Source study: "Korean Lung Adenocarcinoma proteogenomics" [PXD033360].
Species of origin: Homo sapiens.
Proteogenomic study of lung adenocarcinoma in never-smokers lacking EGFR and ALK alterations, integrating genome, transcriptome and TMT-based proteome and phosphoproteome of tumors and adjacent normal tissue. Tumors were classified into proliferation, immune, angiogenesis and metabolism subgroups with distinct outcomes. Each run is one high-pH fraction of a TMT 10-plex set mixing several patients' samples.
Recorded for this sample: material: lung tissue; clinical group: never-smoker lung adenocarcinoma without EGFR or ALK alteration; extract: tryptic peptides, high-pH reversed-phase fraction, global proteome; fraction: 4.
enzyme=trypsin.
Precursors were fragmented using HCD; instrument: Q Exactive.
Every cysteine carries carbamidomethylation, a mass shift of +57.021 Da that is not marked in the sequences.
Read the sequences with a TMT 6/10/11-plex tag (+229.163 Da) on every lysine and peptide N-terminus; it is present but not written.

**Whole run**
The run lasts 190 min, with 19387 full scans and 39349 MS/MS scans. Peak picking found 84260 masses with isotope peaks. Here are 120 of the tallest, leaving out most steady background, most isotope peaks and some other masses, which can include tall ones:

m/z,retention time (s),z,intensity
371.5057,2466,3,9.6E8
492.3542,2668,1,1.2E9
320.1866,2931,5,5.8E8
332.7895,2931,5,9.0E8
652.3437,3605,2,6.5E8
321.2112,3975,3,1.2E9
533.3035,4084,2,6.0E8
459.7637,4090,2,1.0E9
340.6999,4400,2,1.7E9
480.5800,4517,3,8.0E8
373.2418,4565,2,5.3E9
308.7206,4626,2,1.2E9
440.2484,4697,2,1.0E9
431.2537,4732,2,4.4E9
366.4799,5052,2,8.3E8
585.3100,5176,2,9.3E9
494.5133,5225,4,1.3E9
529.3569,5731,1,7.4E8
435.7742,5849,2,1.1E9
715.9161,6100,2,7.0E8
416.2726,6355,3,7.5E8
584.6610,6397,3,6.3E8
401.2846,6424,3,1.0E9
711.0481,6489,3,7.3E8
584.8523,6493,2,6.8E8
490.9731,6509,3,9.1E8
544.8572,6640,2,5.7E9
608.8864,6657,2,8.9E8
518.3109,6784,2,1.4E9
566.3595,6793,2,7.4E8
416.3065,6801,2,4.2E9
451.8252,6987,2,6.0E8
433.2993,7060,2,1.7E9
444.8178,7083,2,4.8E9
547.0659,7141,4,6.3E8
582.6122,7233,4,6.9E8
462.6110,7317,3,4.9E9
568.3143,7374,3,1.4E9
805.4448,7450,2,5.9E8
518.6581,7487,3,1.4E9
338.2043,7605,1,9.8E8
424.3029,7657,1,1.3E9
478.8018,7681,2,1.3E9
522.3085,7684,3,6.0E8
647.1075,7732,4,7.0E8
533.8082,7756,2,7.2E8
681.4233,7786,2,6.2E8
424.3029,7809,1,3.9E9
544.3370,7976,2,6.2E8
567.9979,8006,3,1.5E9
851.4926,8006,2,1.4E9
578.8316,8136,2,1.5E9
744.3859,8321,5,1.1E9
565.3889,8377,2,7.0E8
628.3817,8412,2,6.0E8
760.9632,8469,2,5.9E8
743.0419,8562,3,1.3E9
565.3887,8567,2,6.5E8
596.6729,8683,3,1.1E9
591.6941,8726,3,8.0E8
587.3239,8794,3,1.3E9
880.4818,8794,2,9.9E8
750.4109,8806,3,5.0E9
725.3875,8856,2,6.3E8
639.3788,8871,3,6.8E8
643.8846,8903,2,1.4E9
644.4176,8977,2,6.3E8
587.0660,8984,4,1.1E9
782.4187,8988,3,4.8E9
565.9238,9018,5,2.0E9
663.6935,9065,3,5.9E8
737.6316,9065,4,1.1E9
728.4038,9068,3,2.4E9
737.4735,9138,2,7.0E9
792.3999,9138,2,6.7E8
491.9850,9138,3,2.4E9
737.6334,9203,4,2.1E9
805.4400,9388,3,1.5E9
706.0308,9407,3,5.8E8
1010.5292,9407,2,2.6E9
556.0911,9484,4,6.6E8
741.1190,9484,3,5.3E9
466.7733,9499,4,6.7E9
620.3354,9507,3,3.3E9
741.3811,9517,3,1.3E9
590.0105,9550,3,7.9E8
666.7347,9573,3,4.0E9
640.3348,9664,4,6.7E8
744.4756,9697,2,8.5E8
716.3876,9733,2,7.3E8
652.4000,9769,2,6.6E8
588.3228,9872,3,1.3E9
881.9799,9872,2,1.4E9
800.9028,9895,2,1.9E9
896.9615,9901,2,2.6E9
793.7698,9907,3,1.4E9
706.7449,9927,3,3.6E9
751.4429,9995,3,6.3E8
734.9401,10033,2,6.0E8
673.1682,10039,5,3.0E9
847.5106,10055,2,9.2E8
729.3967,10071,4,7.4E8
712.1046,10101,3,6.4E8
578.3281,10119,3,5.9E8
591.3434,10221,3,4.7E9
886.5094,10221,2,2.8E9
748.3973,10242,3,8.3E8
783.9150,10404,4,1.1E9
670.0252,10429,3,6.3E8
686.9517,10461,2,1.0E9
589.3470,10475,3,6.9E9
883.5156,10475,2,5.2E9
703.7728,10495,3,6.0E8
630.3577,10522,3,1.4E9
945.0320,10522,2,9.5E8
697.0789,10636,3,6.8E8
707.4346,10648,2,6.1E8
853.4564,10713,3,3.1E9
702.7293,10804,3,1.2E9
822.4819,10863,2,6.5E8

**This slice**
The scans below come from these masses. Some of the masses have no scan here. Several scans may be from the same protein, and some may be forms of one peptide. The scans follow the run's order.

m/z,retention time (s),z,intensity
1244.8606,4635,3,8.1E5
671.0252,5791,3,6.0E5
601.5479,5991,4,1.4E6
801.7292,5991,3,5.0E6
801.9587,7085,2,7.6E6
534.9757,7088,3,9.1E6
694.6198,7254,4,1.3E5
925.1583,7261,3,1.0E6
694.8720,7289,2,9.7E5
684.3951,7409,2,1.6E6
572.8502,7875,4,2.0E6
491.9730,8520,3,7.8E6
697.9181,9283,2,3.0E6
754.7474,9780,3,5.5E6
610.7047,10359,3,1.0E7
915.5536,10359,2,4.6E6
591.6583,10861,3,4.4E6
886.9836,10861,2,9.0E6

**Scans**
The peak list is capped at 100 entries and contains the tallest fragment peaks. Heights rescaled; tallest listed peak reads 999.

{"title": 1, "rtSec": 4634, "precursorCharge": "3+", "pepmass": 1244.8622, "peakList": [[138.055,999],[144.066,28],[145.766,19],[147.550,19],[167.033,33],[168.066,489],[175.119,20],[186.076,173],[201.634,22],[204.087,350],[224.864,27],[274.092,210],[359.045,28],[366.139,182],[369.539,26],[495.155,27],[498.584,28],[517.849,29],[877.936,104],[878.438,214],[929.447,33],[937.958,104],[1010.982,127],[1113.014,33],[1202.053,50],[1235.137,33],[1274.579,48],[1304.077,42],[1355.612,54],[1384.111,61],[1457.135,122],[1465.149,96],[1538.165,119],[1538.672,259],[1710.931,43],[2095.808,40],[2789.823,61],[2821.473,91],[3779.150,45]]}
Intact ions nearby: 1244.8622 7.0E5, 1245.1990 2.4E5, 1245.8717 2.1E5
ID: no reliable match

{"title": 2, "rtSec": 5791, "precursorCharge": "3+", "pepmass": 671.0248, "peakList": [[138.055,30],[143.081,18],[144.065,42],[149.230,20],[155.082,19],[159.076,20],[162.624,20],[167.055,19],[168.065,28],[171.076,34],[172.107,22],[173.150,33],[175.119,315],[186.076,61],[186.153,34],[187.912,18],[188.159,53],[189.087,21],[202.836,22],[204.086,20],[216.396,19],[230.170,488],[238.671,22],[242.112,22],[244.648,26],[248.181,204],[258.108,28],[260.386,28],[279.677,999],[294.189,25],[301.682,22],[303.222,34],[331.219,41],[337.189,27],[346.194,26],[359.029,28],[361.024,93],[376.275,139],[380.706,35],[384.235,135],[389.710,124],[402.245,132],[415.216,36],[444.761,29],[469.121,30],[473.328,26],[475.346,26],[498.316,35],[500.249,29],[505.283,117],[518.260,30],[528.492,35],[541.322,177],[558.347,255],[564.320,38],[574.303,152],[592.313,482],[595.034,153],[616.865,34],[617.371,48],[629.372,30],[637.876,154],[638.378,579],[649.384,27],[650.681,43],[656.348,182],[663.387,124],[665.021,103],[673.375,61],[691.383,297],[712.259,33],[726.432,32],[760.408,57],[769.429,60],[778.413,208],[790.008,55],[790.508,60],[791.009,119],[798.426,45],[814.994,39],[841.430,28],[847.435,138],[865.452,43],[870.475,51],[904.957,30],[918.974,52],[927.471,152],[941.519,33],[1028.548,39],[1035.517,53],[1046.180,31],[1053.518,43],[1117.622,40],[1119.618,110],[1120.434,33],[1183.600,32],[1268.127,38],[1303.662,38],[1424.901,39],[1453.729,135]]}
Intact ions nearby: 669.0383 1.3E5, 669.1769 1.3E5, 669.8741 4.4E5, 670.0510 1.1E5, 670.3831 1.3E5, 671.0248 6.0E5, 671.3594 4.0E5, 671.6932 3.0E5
ID: TSSSVSSTSATIN[+0.9840]GGLRR
Chance of being right: 0.99
From: Villin-like protein (VILL, O15195)
Ion assignments: 159.076 -> internal SA, 171.076 -> internal ST-H2O, 175.119 -> y(1), 189.087 -> internal ST, 230.170 -> whole tag, 279.677 -> y(5)++, 303.222 -> a(1), 331.219 -> b(1), 337.189 -> y(6)++, 384.235 -> internal GGLR, 505.283 -> b(3), 541.322 -> y(5)-NH3, 558.347 -> y(5), 564.320 -> a(4), 574.303 -> b(4)-H2O, 592.313 -> b(4), 656.348 -> y(6)-NH3, 663.387 -> a(5), 665.021 -> precursor-H2O+++, 673.375 -> y(6), 691.383 -> b(5), 760.408 -> b(6)-H2O, 769.429 -> y(7)-NH3, 778.413 -> b(6), 847.435 -> b(7)-H2O, 865.452 -> b(7), 870.475 -> y(8)-NH3, 918.974 -> b(17)++, 941.519 -> y(9)-NH3, 1028.548 -> y(10)-NH3, 1035.517 -> b(9)-H2O, 1053.518 -> b(9), 1303.662 -> y(13)-NH3, 1453.729 -> b(13)

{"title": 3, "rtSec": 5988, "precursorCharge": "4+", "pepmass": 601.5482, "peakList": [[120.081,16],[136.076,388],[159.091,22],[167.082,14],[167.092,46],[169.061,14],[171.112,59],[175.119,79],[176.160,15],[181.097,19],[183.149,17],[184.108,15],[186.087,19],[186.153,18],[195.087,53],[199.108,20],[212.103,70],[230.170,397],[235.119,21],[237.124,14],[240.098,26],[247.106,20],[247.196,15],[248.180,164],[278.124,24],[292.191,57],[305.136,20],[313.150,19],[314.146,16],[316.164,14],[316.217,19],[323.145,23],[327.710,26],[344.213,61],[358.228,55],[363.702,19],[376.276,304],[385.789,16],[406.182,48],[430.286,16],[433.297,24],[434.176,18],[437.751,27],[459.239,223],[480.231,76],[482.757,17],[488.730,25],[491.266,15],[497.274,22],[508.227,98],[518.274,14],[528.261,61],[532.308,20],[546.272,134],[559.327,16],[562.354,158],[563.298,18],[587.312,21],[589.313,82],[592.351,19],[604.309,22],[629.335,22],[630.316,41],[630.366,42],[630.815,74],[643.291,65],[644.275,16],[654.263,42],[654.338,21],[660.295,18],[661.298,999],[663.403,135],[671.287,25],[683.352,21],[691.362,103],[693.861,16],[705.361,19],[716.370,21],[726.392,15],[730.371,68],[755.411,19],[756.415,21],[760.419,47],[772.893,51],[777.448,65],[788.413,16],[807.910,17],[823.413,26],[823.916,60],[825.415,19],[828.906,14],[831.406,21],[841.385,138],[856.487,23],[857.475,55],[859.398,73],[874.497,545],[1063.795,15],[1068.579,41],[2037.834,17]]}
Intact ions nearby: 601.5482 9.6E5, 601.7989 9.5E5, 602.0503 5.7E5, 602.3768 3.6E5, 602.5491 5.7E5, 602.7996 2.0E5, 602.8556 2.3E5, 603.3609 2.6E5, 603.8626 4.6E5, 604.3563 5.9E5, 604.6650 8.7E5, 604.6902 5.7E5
ID: NDSDPTYGQQGHPNTWK
Chance of being right: 0.99
From: Lipoma-preferred partner (LPP, Q93052)
Ion assignments: 136.076 -> Imm-Y, 159.091 -> Imm-W, 167.092 -> internal GH-CO, 171.112 -> internal PT-CO, 181.097 -> internal PT-H2O, 184.108 -> internal PN-CO, 186.087 -> internal GQ, 195.087 -> internal GH, 199.108 -> internal PT, 212.103 -> internal PN, 230.170 -> whole tag, 235.119 -> internal HP, 313.150 -> internal PNT, 314.146 -> internal GQQ, 316.217 -> a(1), 323.145 -> internal QGH, 344.213 -> b(1), 376.276 -> y(1), 406.182 -> internal GHPN, 437.751 -> y(5)++, 459.239 -> b(2), 497.274 -> y(6)-H2O++, 518.274 -> a(3), 528.261 -> b(3)-H2O, 546.272 -> b(3), 562.354 -> y(2), 643.291 -> b(4)-H2O, 644.275 -> b(4)-NH3, 654.338 -> y(9)-NH3++, 661.298 -> b(4), 663.403 -> y(3), 691.362 -> y(10)++, 760.419 -> y(4)-NH3, 772.893 -> y(11)++, 777.448 -> y(4), 823.413 -> y(12)++, 831.406 -> a(6), 841.385 -> b(6)-H2O, 856.487 -> y(5)-H2O, 857.475 -> y(5)-NH3, 859.398 -> b(6), 874.497 -> y(5), 1068.579 -> y(7)

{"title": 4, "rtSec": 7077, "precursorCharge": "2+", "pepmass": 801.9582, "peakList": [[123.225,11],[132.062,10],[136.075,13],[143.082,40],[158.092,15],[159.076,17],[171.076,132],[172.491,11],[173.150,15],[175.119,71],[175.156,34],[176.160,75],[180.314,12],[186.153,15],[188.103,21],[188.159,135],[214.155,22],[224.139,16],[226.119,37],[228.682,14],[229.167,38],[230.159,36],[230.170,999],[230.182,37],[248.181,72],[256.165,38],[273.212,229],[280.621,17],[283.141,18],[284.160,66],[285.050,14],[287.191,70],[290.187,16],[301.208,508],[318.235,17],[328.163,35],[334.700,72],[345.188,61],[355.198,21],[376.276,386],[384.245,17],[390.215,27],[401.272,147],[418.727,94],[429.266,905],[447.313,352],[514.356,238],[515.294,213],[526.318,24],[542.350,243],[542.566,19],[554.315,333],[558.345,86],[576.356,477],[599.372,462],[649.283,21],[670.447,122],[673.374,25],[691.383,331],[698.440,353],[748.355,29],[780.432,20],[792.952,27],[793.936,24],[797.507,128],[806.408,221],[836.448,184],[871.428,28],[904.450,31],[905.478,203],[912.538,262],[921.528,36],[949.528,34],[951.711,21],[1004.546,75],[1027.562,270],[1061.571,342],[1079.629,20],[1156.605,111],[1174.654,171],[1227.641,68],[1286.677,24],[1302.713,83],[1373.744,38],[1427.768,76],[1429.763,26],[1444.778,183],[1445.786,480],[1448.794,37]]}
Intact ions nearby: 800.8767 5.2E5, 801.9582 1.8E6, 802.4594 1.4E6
ID: AQIGVVDDEAK
Chance of being right: 0.99
From: Villin-like protein (VILL, O15195)
Ion assignments: 230.170 -> whole tag, 256.165 -> internal GVV, 273.212 -> a(1), 301.208 -> b(1), 376.276 -> y(1), 401.272 -> a(2), 429.266 -> b(2), 447.313 -> y(2), 514.356 -> a(3), 542.350 -> b(3), 558.345 -> y(3)-H2O, 576.356 -> y(3), 599.372 -> b(4), 670.447 -> a(5), 673.374 -> y(4)-H2O, 691.383 -> y(4), 698.440 -> b(5), 792.952 -> precursor-H2O++, 797.507 -> b(6), 806.408 -> y(5), 905.478 -> y(6), 912.538 -> b(7), 1004.546 -> y(7), 1027.562 -> b(8), 1061.571 -> y(8), 1156.605 -> b(9), 1174.654 -> y(9), 1227.641 -> b(10), 1302.713 -> y(10)

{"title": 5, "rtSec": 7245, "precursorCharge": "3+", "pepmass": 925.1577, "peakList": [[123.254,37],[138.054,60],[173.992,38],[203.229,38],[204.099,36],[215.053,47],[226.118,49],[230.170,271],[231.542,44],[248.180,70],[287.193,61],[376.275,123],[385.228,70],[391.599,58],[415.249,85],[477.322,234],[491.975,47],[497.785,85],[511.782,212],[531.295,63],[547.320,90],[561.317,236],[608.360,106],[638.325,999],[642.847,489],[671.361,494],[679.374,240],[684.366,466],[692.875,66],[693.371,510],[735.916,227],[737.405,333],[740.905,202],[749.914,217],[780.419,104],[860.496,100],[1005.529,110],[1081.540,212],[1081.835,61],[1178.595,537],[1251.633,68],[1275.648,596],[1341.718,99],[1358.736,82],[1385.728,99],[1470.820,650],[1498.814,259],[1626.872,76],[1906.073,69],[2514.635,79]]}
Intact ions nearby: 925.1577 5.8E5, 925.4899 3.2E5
ID: GQPREPQVYTLPPSQEEMTK
Chance of being right: 0.99
From: Immunoglobulin heavy constant gamma 4 (IGHG4, P01861)
Ion assignments: 226.118 -> internal QP, 230.170 -> whole tag, 287.193 -> b(1), 376.275 -> y(1), 415.249 -> b(2), 477.322 -> y(2), 511.782 -> b(7)++, 561.317 -> b(8)++, 608.360 -> y(3), 638.325 -> y(9)++, 642.847 -> b(9)++, 684.366 -> b(10)-H2O++, 693.371 -> b(10)++, 737.405 -> y(4), 740.905 -> b(11)-H2O++, 749.914 -> b(11)++, 780.419 -> b(5)-NH3, 1005.529 -> b(7)-NH3, 1081.540 -> y(7), 1178.595 -> y(8), 1275.648 -> y(9), 1385.728 -> b(10), 1470.820 -> a(11), 1498.814 -> b(11)

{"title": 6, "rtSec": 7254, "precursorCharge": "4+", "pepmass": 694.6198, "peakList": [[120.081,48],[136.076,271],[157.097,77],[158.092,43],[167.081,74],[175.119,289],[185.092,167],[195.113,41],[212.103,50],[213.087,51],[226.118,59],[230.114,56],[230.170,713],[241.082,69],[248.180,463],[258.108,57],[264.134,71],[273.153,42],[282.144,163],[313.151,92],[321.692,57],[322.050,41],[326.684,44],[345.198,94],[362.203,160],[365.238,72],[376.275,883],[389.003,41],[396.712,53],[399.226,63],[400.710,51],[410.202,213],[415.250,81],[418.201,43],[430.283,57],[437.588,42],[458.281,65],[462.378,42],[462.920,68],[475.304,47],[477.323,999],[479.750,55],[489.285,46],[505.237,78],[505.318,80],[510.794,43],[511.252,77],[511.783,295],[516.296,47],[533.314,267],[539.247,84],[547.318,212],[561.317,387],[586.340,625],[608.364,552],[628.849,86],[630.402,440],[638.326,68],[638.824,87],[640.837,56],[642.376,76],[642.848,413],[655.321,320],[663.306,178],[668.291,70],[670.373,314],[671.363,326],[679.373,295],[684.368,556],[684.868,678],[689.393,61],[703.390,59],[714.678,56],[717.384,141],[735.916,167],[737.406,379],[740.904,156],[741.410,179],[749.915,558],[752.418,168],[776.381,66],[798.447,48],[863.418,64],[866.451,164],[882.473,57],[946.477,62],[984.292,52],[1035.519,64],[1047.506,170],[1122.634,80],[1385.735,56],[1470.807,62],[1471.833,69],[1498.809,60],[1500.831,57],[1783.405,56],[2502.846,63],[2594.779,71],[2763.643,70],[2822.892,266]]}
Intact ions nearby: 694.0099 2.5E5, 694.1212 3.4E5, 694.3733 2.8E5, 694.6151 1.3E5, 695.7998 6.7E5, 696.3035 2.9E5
ID: GQPREPQVYTLPPSQEEMTK picked at isotope +2
Chance of being right: 0.98
From: Immunoglobulin heavy constant gamma 4 (IGHG4, P01861)
Ion assignments: 136.076 -> Imm-Y, 157.097 -> internal PS-CO, 167.081 -> internal PS-H2O, 185.092 -> internal PS, 195.113 -> internal PP, 226.118 -> internal QP, 230.114 -> internal QE-CO, 230.170 -> whole tag, 258.108 -> internal QE, 264.134 -> internal PPS-H2O, 282.144 -> internal PPS, 313.151 -> internal PSQ, 376.275 -> y(1), 399.226 -> b(5)++, 410.202 -> internal PPSQ, 415.250 -> b(2), 477.323 -> y(2), 511.783 -> b(7)++, 539.247 -> internal PPSQE, 561.317 -> b(8)++, 608.364 -> y(3), 638.326 -> y(9)++, 638.824 -> y(9)++ iso1, 642.848 -> b(9)++, 668.291 -> internal PPSQEE, 684.368 -> b(10)-H2O++, 684.868 -> b(10)-H2O++ iso1, 737.406 -> y(4), 740.904 -> b(11)-H2O++, 741.410 -> b(11)-H2O++ iso1, 749.915 -> b(11)++, 798.447 -> b(12)++, 866.451 -> y(5), 1385.735 -> b(10), 1498.809 -> b(11)

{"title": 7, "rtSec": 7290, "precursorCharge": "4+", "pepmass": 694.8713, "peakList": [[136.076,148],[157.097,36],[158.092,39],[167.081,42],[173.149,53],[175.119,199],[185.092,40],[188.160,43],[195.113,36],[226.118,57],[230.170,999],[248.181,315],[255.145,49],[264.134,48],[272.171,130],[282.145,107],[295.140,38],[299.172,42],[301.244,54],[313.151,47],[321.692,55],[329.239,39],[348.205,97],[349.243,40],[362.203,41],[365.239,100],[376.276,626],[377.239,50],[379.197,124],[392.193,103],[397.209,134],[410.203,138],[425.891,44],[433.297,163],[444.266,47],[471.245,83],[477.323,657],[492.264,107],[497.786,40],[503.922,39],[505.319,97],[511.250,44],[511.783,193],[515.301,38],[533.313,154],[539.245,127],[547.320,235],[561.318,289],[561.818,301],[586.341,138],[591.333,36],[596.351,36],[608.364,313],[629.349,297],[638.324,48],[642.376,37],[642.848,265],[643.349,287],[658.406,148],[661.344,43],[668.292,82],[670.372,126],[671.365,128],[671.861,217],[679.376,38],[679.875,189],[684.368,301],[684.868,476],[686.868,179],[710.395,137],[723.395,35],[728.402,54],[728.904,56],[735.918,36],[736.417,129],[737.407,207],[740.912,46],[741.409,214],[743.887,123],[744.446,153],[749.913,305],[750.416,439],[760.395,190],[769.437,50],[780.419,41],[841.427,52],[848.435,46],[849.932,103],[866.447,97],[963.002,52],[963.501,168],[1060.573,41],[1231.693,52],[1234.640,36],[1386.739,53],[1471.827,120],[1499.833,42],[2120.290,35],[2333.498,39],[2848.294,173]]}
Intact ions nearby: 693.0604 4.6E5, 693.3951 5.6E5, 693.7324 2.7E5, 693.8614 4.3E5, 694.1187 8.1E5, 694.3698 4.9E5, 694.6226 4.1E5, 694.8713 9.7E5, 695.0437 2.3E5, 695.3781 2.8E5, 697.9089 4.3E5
ID: GQPREPQVYTLPPSQEEMTK picked at isotope +3
Chance of being right: 0.90
From: Immunoglobulin heavy constant gamma 4 (IGHG4, P01861)
Ion assignments: 136.076 -> Imm-Y, 230.170 -> whole tag, 264.134 -> internal PPS-H2O, 282.145 -> internal PPS, 295.140 -> internal PSQ-H2O, 313.151 -> internal PSQ, 376.276 -> y(1), 410.203 -> internal PPSQ, 477.323 -> y(2), 511.783 -> b(7)++, 539.245 -> internal PPSQE, 561.318 -> b(8)++, 561.818 -> b(8)++ iso1, 591.333 -> y(3)-NH3, 608.364 -> y(3), 638.324 -> y(9)++, 642.848 -> b(9)++, 643.349 -> b(9)++ iso1, 668.292 -> internal PPSQEE, 684.368 -> b(10)-H2O++, 684.868 -> b(10)-H2O++ iso1, 737.407 -> y(4), 740.912 -> b(11)-H2O++, 741.409 -> b(11)-H2O++ iso1, 749.913 -> b(11)++, 750.416 -> b(11)++ iso1, 780.419 -> b(5)-NH3, 848.435 -> y(5)-H2O, 866.447 -> y(5)

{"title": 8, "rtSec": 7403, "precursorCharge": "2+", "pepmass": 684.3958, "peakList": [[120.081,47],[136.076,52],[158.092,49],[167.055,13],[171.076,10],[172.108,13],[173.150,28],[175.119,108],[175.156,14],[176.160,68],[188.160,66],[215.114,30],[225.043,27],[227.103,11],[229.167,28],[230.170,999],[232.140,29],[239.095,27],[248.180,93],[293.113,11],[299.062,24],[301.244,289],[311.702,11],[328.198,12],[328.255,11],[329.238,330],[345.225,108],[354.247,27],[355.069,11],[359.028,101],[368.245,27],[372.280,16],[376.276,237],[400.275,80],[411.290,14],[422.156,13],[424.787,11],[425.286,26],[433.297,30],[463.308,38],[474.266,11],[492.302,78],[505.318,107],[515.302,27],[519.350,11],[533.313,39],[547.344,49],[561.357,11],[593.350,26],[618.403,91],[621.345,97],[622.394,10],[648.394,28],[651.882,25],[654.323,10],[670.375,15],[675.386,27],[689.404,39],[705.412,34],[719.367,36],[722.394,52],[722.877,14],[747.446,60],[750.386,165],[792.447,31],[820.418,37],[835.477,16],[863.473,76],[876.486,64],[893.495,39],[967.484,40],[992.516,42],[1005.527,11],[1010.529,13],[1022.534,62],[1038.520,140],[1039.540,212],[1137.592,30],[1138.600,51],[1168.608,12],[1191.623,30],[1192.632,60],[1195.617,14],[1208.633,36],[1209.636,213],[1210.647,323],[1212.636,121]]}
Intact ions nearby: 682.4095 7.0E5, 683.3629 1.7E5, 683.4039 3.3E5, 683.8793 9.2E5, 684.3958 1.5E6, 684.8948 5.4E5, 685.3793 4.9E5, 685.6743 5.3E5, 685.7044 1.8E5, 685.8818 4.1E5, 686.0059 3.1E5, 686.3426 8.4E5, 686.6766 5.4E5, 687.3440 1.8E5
ID: VYEEIEK
Chance of being right: 0.99
From: Phospholipid-transporting ATPase IC (ATP8B1, O43520)
Ion assignments: 136.076 -> Imm-Y, 230.170 -> whole tag, 301.244 -> a(1), 329.238 -> b(1), 376.276 -> y(1), 422.156 -> internal YEE, 492.302 -> b(2), 505.318 -> y(2), 593.350 -> a(3), 618.403 -> y(3), 621.345 -> b(3), 675.386 -> precursor-H2O++, 722.394 -> a(4), 747.446 -> y(4), 750.386 -> b(4), 835.477 -> a(5), 863.473 -> b(5), 876.486 -> y(5), 992.516 -> b(6), 1022.534 -> y(6)-NH3
Probable co-eluting peptide: VAFTGSTEIGR (2+), giving 175.119 -> y(1), 232.140 -> y(2), 345.225 -> y(3), 400.275 -> b(2), 474.266 -> y(4), 547.344 -> b(3), 648.394 -> b(4), 705.412 -> b(5), 719.367 -> y(7), 792.447 -> b(6), 820.418 -> y(8), 893.495 -> b(7), 967.484 -> y(9), 1038.520 -> y(10)

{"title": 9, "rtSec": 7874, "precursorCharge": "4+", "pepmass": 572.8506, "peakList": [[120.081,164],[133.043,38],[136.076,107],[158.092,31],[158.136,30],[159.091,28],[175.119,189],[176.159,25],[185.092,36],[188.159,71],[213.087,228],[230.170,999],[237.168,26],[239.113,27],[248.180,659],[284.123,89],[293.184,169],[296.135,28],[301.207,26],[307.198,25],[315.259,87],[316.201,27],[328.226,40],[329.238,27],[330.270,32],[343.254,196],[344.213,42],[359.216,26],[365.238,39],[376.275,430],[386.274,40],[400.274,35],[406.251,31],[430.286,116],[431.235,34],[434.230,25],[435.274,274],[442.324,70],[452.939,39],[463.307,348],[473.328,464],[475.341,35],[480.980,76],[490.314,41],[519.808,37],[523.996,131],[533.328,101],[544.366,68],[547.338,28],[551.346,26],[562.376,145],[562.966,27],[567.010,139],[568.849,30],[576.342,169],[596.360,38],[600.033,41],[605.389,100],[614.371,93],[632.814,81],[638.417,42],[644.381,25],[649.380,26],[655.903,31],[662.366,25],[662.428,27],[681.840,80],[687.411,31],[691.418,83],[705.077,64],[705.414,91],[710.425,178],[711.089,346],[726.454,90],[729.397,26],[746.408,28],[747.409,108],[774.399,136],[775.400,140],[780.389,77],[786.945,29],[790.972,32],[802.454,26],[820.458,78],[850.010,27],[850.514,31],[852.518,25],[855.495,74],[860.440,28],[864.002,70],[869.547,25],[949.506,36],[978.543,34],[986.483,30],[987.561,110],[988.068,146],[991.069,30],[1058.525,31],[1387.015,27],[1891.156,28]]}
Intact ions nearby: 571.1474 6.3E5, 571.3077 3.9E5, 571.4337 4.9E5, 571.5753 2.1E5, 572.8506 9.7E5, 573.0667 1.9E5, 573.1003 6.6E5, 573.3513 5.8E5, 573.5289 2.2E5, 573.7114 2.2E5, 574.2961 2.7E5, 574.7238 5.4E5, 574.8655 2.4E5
ID: LVGRVDKLEEEVSK
Chance of being right: 0.99
From: Olfactomedin-like protein 2B (OLFML2B, Q68BL8)
Ion assignments: 230.170 -> whole tag, 315.259 -> a(1), 328.226 -> b(4)++, 343.254 -> b(1), 376.275 -> y(1), 435.274 -> b(6)++, 442.324 -> b(2), 463.307 -> y(2), 490.314 -> b(9)+++, 533.328 -> b(10)+++, 544.366 -> y(3)-H2O, 562.376 -> y(3), 576.342 -> b(11)+++, 605.389 -> b(7)-NH3++, 638.417 -> b(4)-NH3, 649.380 -> y(13)+++, 691.418 -> y(4), 710.425 -> y(8)++, 726.454 -> b(9)-NH3++, 790.972 -> b(10)-NH3++, 802.454 -> y(5)-H2O, 820.458 -> y(5), 852.518 -> b(6)-NH3, 855.495 -> b(11)-NH3++, 864.002 -> b(11)++, 869.547 -> b(6), 949.506 -> y(6)

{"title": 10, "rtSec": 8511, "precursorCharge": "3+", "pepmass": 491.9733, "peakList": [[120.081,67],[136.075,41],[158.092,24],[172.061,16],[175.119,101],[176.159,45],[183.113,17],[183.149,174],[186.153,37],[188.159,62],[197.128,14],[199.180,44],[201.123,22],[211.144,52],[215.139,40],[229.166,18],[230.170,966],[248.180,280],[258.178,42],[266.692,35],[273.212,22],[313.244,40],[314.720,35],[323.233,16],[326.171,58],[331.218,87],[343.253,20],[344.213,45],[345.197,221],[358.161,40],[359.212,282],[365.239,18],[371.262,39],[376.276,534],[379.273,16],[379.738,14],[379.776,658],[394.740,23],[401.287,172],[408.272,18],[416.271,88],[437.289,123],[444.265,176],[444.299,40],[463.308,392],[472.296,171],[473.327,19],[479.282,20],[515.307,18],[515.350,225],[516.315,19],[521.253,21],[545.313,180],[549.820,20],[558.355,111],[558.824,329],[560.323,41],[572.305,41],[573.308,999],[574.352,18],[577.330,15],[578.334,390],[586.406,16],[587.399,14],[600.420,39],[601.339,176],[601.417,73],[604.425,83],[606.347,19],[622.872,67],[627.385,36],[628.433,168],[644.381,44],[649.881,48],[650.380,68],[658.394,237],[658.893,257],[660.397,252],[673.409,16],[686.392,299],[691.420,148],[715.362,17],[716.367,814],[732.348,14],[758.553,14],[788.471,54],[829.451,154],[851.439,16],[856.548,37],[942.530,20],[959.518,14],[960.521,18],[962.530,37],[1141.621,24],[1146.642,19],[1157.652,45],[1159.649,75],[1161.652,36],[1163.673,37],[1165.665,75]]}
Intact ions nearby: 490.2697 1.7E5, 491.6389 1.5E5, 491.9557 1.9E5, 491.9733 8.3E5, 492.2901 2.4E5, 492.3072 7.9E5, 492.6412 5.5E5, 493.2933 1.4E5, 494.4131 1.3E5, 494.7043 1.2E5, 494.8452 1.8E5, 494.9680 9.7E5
ID: EIEDLLRK
Chance of being right: 0.99
From: Chromodomain-helicase-DNA-binding protein 7 (CHD7, Q9P2D1) (or a close relative)
Ion assignments: 230.170 -> whole tag, 258.178 -> y(2)-NH3++, 266.692 -> y(2)++, 314.720 -> y(3)-NH3++, 323.233 -> y(3)++, 331.218 -> a(1), 358.161 -> internal IED, 359.212 -> b(1), 371.262 -> y(4)-NH3++, 376.276 -> y(1), 379.776 -> y(4)++, 437.289 -> y(5)++, 444.299 -> a(2), 472.296 -> b(2), 515.350 -> y(2)-NH3, 549.820 -> b(7)++, 558.355 -> y(7)++, 601.339 -> b(3), 628.433 -> y(3)-NH3, 716.367 -> b(4), 829.451 -> b(5), 856.548 -> y(5)-NH3, 942.530 -> b(6)

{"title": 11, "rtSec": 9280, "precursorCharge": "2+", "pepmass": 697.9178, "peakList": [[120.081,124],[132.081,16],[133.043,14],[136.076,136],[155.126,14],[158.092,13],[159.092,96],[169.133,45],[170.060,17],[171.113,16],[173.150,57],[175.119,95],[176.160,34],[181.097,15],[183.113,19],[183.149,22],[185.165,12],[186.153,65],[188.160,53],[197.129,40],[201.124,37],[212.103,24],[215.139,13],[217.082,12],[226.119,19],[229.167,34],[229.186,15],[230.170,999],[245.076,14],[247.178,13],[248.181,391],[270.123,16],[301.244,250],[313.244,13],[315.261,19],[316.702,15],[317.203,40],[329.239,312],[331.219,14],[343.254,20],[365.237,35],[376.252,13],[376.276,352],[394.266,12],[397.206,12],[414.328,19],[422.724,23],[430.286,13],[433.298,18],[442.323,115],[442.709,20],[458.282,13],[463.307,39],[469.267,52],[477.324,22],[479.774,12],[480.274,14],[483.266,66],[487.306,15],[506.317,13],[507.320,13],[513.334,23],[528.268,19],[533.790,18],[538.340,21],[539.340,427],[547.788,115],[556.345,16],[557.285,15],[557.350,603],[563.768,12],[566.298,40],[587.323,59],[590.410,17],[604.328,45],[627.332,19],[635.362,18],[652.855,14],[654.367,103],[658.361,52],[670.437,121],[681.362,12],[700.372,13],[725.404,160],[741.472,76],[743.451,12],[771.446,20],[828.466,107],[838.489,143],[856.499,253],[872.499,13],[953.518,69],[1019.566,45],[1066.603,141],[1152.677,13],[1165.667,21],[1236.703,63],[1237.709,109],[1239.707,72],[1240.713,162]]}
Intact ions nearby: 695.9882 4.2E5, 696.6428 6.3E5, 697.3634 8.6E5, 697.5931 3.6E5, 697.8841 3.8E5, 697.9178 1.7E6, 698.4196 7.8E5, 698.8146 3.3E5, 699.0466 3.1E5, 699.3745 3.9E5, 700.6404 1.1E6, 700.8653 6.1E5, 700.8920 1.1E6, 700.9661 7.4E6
ID: VLDIADYK
Chance of being right: 0.99
From: Grainyhead-like protein 2 homolog (GRHL2, Q6ISB3)
Ion assignments: 136.076 -> Imm-Y, 230.170 -> whole tag, 301.244 -> a(1), 329.239 -> b(1), 376.276 -> y(1), 414.328 -> a(2), 442.323 -> b(2), 539.340 -> y(2), 557.350 -> b(3), 654.367 -> y(3), 670.437 -> b(4), 725.404 -> y(4), 741.472 -> b(5), 838.489 -> y(5), 856.499 -> b(6), 953.518 -> y(6), 1019.566 -> b(7), 1066.603 -> y(7)

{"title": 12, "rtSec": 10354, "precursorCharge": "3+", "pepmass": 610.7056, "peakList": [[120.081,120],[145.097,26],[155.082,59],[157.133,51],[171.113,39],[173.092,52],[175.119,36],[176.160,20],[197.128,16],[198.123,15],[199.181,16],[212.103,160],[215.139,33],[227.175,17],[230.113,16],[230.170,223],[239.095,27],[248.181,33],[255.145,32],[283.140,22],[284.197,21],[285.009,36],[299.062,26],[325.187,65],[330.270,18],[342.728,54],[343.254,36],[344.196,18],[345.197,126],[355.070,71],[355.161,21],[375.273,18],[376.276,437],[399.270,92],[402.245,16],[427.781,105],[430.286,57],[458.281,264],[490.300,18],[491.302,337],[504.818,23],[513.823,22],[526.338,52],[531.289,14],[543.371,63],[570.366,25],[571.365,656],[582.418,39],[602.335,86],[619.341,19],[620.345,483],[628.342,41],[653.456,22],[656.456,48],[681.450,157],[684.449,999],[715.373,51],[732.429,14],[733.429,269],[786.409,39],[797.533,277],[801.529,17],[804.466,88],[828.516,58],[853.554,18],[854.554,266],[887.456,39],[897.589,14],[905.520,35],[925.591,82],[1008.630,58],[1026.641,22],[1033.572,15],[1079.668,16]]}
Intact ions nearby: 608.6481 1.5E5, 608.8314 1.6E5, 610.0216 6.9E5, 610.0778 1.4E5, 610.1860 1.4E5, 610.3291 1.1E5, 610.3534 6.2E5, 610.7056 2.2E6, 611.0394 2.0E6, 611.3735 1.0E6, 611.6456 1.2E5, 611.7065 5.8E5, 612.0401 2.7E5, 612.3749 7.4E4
ID: DLILLGATAIEDK
Chance of being right: 0.99
From: Phospholipid-transporting ATPase IC (ATP8B1, O43520)
Ion assignments: 145.097 -> internal AT-CO, 155.082 -> internal AT-H2O, 171.113 -> internal LG, 173.092 -> internal AT, 199.181 -> internal LI-CO, 212.103 -> internal GAT-H2O, 227.175 -> internal LI, 230.113 -> internal GAT, 230.170 -> whole tag, 284.197 -> internal LLG, 345.197 -> b(1), 376.276 -> y(1), 430.286 -> a(2), 458.281 -> b(2), 491.302 -> y(2), 543.371 -> a(3), 571.365 -> b(3), 602.335 -> y(3)-H2O, 620.345 -> y(3), 656.456 -> a(4), 684.449 -> b(4), 733.429 -> y(4), 797.533 -> b(5), 804.466 -> y(5), 854.554 -> b(6), 905.520 -> y(6), 925.591 -> b(7), 1008.630 -> b(8)-H2O, 1026.641 -> b(8), 1033.572 -> y(8), 1079.668 -> b(9)-H2O

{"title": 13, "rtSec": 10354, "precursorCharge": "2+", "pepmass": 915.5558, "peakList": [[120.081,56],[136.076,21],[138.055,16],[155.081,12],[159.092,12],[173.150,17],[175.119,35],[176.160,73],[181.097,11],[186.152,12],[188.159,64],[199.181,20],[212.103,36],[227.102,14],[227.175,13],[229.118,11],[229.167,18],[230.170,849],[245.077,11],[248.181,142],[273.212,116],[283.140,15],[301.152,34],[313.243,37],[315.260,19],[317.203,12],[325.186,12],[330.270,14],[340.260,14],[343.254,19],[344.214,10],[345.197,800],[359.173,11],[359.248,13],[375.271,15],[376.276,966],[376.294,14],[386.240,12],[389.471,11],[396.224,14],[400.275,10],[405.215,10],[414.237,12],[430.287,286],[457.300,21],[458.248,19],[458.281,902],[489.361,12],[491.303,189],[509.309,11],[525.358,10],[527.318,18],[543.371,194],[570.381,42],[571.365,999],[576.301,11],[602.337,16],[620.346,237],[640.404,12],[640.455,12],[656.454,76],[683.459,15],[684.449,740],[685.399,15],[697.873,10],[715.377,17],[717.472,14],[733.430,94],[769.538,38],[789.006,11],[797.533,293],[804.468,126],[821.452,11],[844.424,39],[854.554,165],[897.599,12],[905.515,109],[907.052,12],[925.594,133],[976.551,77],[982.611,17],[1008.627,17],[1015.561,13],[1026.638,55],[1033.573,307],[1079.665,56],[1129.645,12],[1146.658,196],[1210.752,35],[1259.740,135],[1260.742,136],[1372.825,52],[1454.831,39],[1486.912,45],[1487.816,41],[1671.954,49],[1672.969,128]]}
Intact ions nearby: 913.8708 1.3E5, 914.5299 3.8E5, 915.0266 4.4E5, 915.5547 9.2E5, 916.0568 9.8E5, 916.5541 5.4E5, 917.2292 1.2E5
Same neutral mass as scan 12, in a different charge state and at about the same time. Recurring here: that scan's b(8), y(1), y(2), y(3), y(4), y(5), y(6) and y(8).
ID: DLILLGATAIEDK
Chance of being right: 0.99
From: Phospholipid-transporting ATPase IC (ATP8B1, O43520)
Ion assignments: 199.181 -> internal LI-CO, 227.175 -> internal LI, 230.170 -> whole tag, 245.077 -> internal ED, 301.152 -> internal GATA, 317.203 -> a(1), 340.260 -> internal LIL, 345.197 -> b(1), 359.248 -> y(1)-NH3, 376.276 -> y(1), 430.287 -> a(2), 458.281 -> b(2), 491.303 -> y(2), 543.371 -> a(3), 571.365 -> b(3), 602.337 -> y(3)-H2O, 620.346 -> y(3), 656.454 -> a(4), 684.449 -> b(4), 733.430 -> y(4), 769.538 -> a(5), 797.533 -> b(5), 804.468 -> y(5), 854.554 -> b(6), 897.599 -> a(7), 905.515 -> y(6), 925.594 -> b(7), 976.551 -> y(7), 1008.627 -> b(8)-H2O, 1015.561 -> y(8)-H2O, 1026.638 -> b(8), 1033.573 -> y(8), 1079.665 -> b(9)-H2O, 1146.658 -> y(9), 1210.752 -> b(10), 1259.740 -> y(10), 1260.742 -> y(10) iso1, 1372.825 -> y(11), 1454.831 -> b(12)

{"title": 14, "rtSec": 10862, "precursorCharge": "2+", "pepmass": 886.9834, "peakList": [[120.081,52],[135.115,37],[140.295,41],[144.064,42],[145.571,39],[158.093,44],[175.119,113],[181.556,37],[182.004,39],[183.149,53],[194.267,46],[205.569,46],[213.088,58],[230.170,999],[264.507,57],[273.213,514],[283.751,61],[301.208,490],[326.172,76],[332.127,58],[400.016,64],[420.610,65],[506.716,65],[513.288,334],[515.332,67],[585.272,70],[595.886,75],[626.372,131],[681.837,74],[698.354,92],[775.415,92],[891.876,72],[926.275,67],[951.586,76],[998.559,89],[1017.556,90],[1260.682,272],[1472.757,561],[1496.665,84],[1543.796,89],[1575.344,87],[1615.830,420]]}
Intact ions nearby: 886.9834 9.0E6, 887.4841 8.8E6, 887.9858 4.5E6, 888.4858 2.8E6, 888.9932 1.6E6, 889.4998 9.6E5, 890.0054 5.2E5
ID: APDLMQIMEAVLGR
Chance of being right: 0.90
From: Villin-like protein (VILL, O15195)
Ion assignments: 158.093 -> y(1)-NH3, 175.119 -> y(1), 213.088 -> internal PD, 230.170 -> whole tag, 273.213 -> a(1), 301.208 -> b(1), 326.172 -> internal PDL, 332.127 -> internal MEA, 513.288 -> b(3), 515.332 -> y(5), 585.272 -> internal PDLMQ, 626.372 -> b(4), 698.354 -> internal PDLMQI, 775.415 -> y(7), 998.559 -> b(7), 1260.682 -> y(11), 1472.757 -> y(13)

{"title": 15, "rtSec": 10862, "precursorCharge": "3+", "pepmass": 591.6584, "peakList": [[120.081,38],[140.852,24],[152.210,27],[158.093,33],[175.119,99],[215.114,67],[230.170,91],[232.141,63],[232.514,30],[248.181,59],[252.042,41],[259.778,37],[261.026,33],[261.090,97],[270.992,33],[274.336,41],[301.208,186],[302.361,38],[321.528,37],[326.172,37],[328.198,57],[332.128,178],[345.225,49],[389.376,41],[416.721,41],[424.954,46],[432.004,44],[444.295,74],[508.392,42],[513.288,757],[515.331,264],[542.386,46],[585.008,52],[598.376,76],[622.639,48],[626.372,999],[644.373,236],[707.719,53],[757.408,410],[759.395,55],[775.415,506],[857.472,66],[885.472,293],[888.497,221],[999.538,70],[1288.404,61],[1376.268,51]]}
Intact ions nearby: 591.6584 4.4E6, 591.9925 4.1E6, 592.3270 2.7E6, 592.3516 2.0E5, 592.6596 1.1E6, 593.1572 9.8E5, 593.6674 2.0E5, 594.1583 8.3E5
The same neutral mass as scan 14, in a different charge state and at about the same time. The peaks in common include that scan's b(1), b(3), b(4), y(1), y(5) and y(7).
ID: APDLMQIMEAVLGR
Chance of being right: 0.99
From: Villin-like protein (VILL, O15195)
Ion assignments: 158.093 -> y(1)-NH3, 175.119 -> y(1), 215.114 -> y(2)-NH3, 230.170 -> whole tag, 232.141 -> y(2), 261.090 -> internal ME, 301.208 -> b(1), 326.172 -> internal PDL, 328.198 -> y(3)-NH3, 332.128 -> internal MEA, 345.225 -> y(3), 444.295 -> y(4), 513.288 -> b(3), 515.331 -> y(5), 598.376 -> a(4), 626.372 -> b(4), 644.373 -> y(6), 757.408 -> b(5), 775.415 -> y(7), 857.472 -> a(6), 885.472 -> b(6), 888.497 -> y(8), 999.538 -> y(9)-NH3

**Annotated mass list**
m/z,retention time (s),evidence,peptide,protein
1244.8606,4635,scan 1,unknown,-
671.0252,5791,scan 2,TSSSVSSTSATIN[+0.9840]GGLRR,VILL
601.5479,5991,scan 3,NDSDPTYGQQGHPNTWK,LPP
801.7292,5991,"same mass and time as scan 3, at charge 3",NDSDPTYGQQGHPNTWK,LPP
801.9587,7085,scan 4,AQIGVVDDEAK,VILL
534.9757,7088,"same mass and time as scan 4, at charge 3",AQIGVVDDEAK,VILL
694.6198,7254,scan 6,GQPREPQVYTLPPSQEEMTK picked at isotope +2,IGHG4
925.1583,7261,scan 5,GQPREPQVYTLPPSQEEMTK,IGHG4
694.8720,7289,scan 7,GQPREPQVYTLPPSQEEMTK picked at isotope +3,IGHG4
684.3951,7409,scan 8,VYEEIEK,ATP8B1
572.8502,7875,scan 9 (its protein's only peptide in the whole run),LVGRVDKLEEEVSK,OLFML2B (rests on one peptide)
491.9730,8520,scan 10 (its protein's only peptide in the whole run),EIEDLLRK,CHD7 (or a close relative) (rests on one peptide)
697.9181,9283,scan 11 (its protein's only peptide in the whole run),VLDIADYK,GRHL2 (rests on one peptide)
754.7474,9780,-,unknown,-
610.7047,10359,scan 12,DLILLGATAIEDK,ATP8B1
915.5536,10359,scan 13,DLILLGATAIEDK,ATP8B1
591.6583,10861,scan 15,APDLMQIMEAVLGR,VILL
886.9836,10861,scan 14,APDLMQIMEAVLGR,VILL

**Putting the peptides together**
- Scans 2, 4, 14 and 15: 3 peptides of Villin-like protein (VILL, O15195). These scans cover residues 205-229 and 781-798 of its 856 residues.
- Scans 8, 12 and 13: 2 peptides of Phospholipid-transporting ATPase IC (ATP8B1, O43520). These scans cover residues 690-709 of its 1251 residues.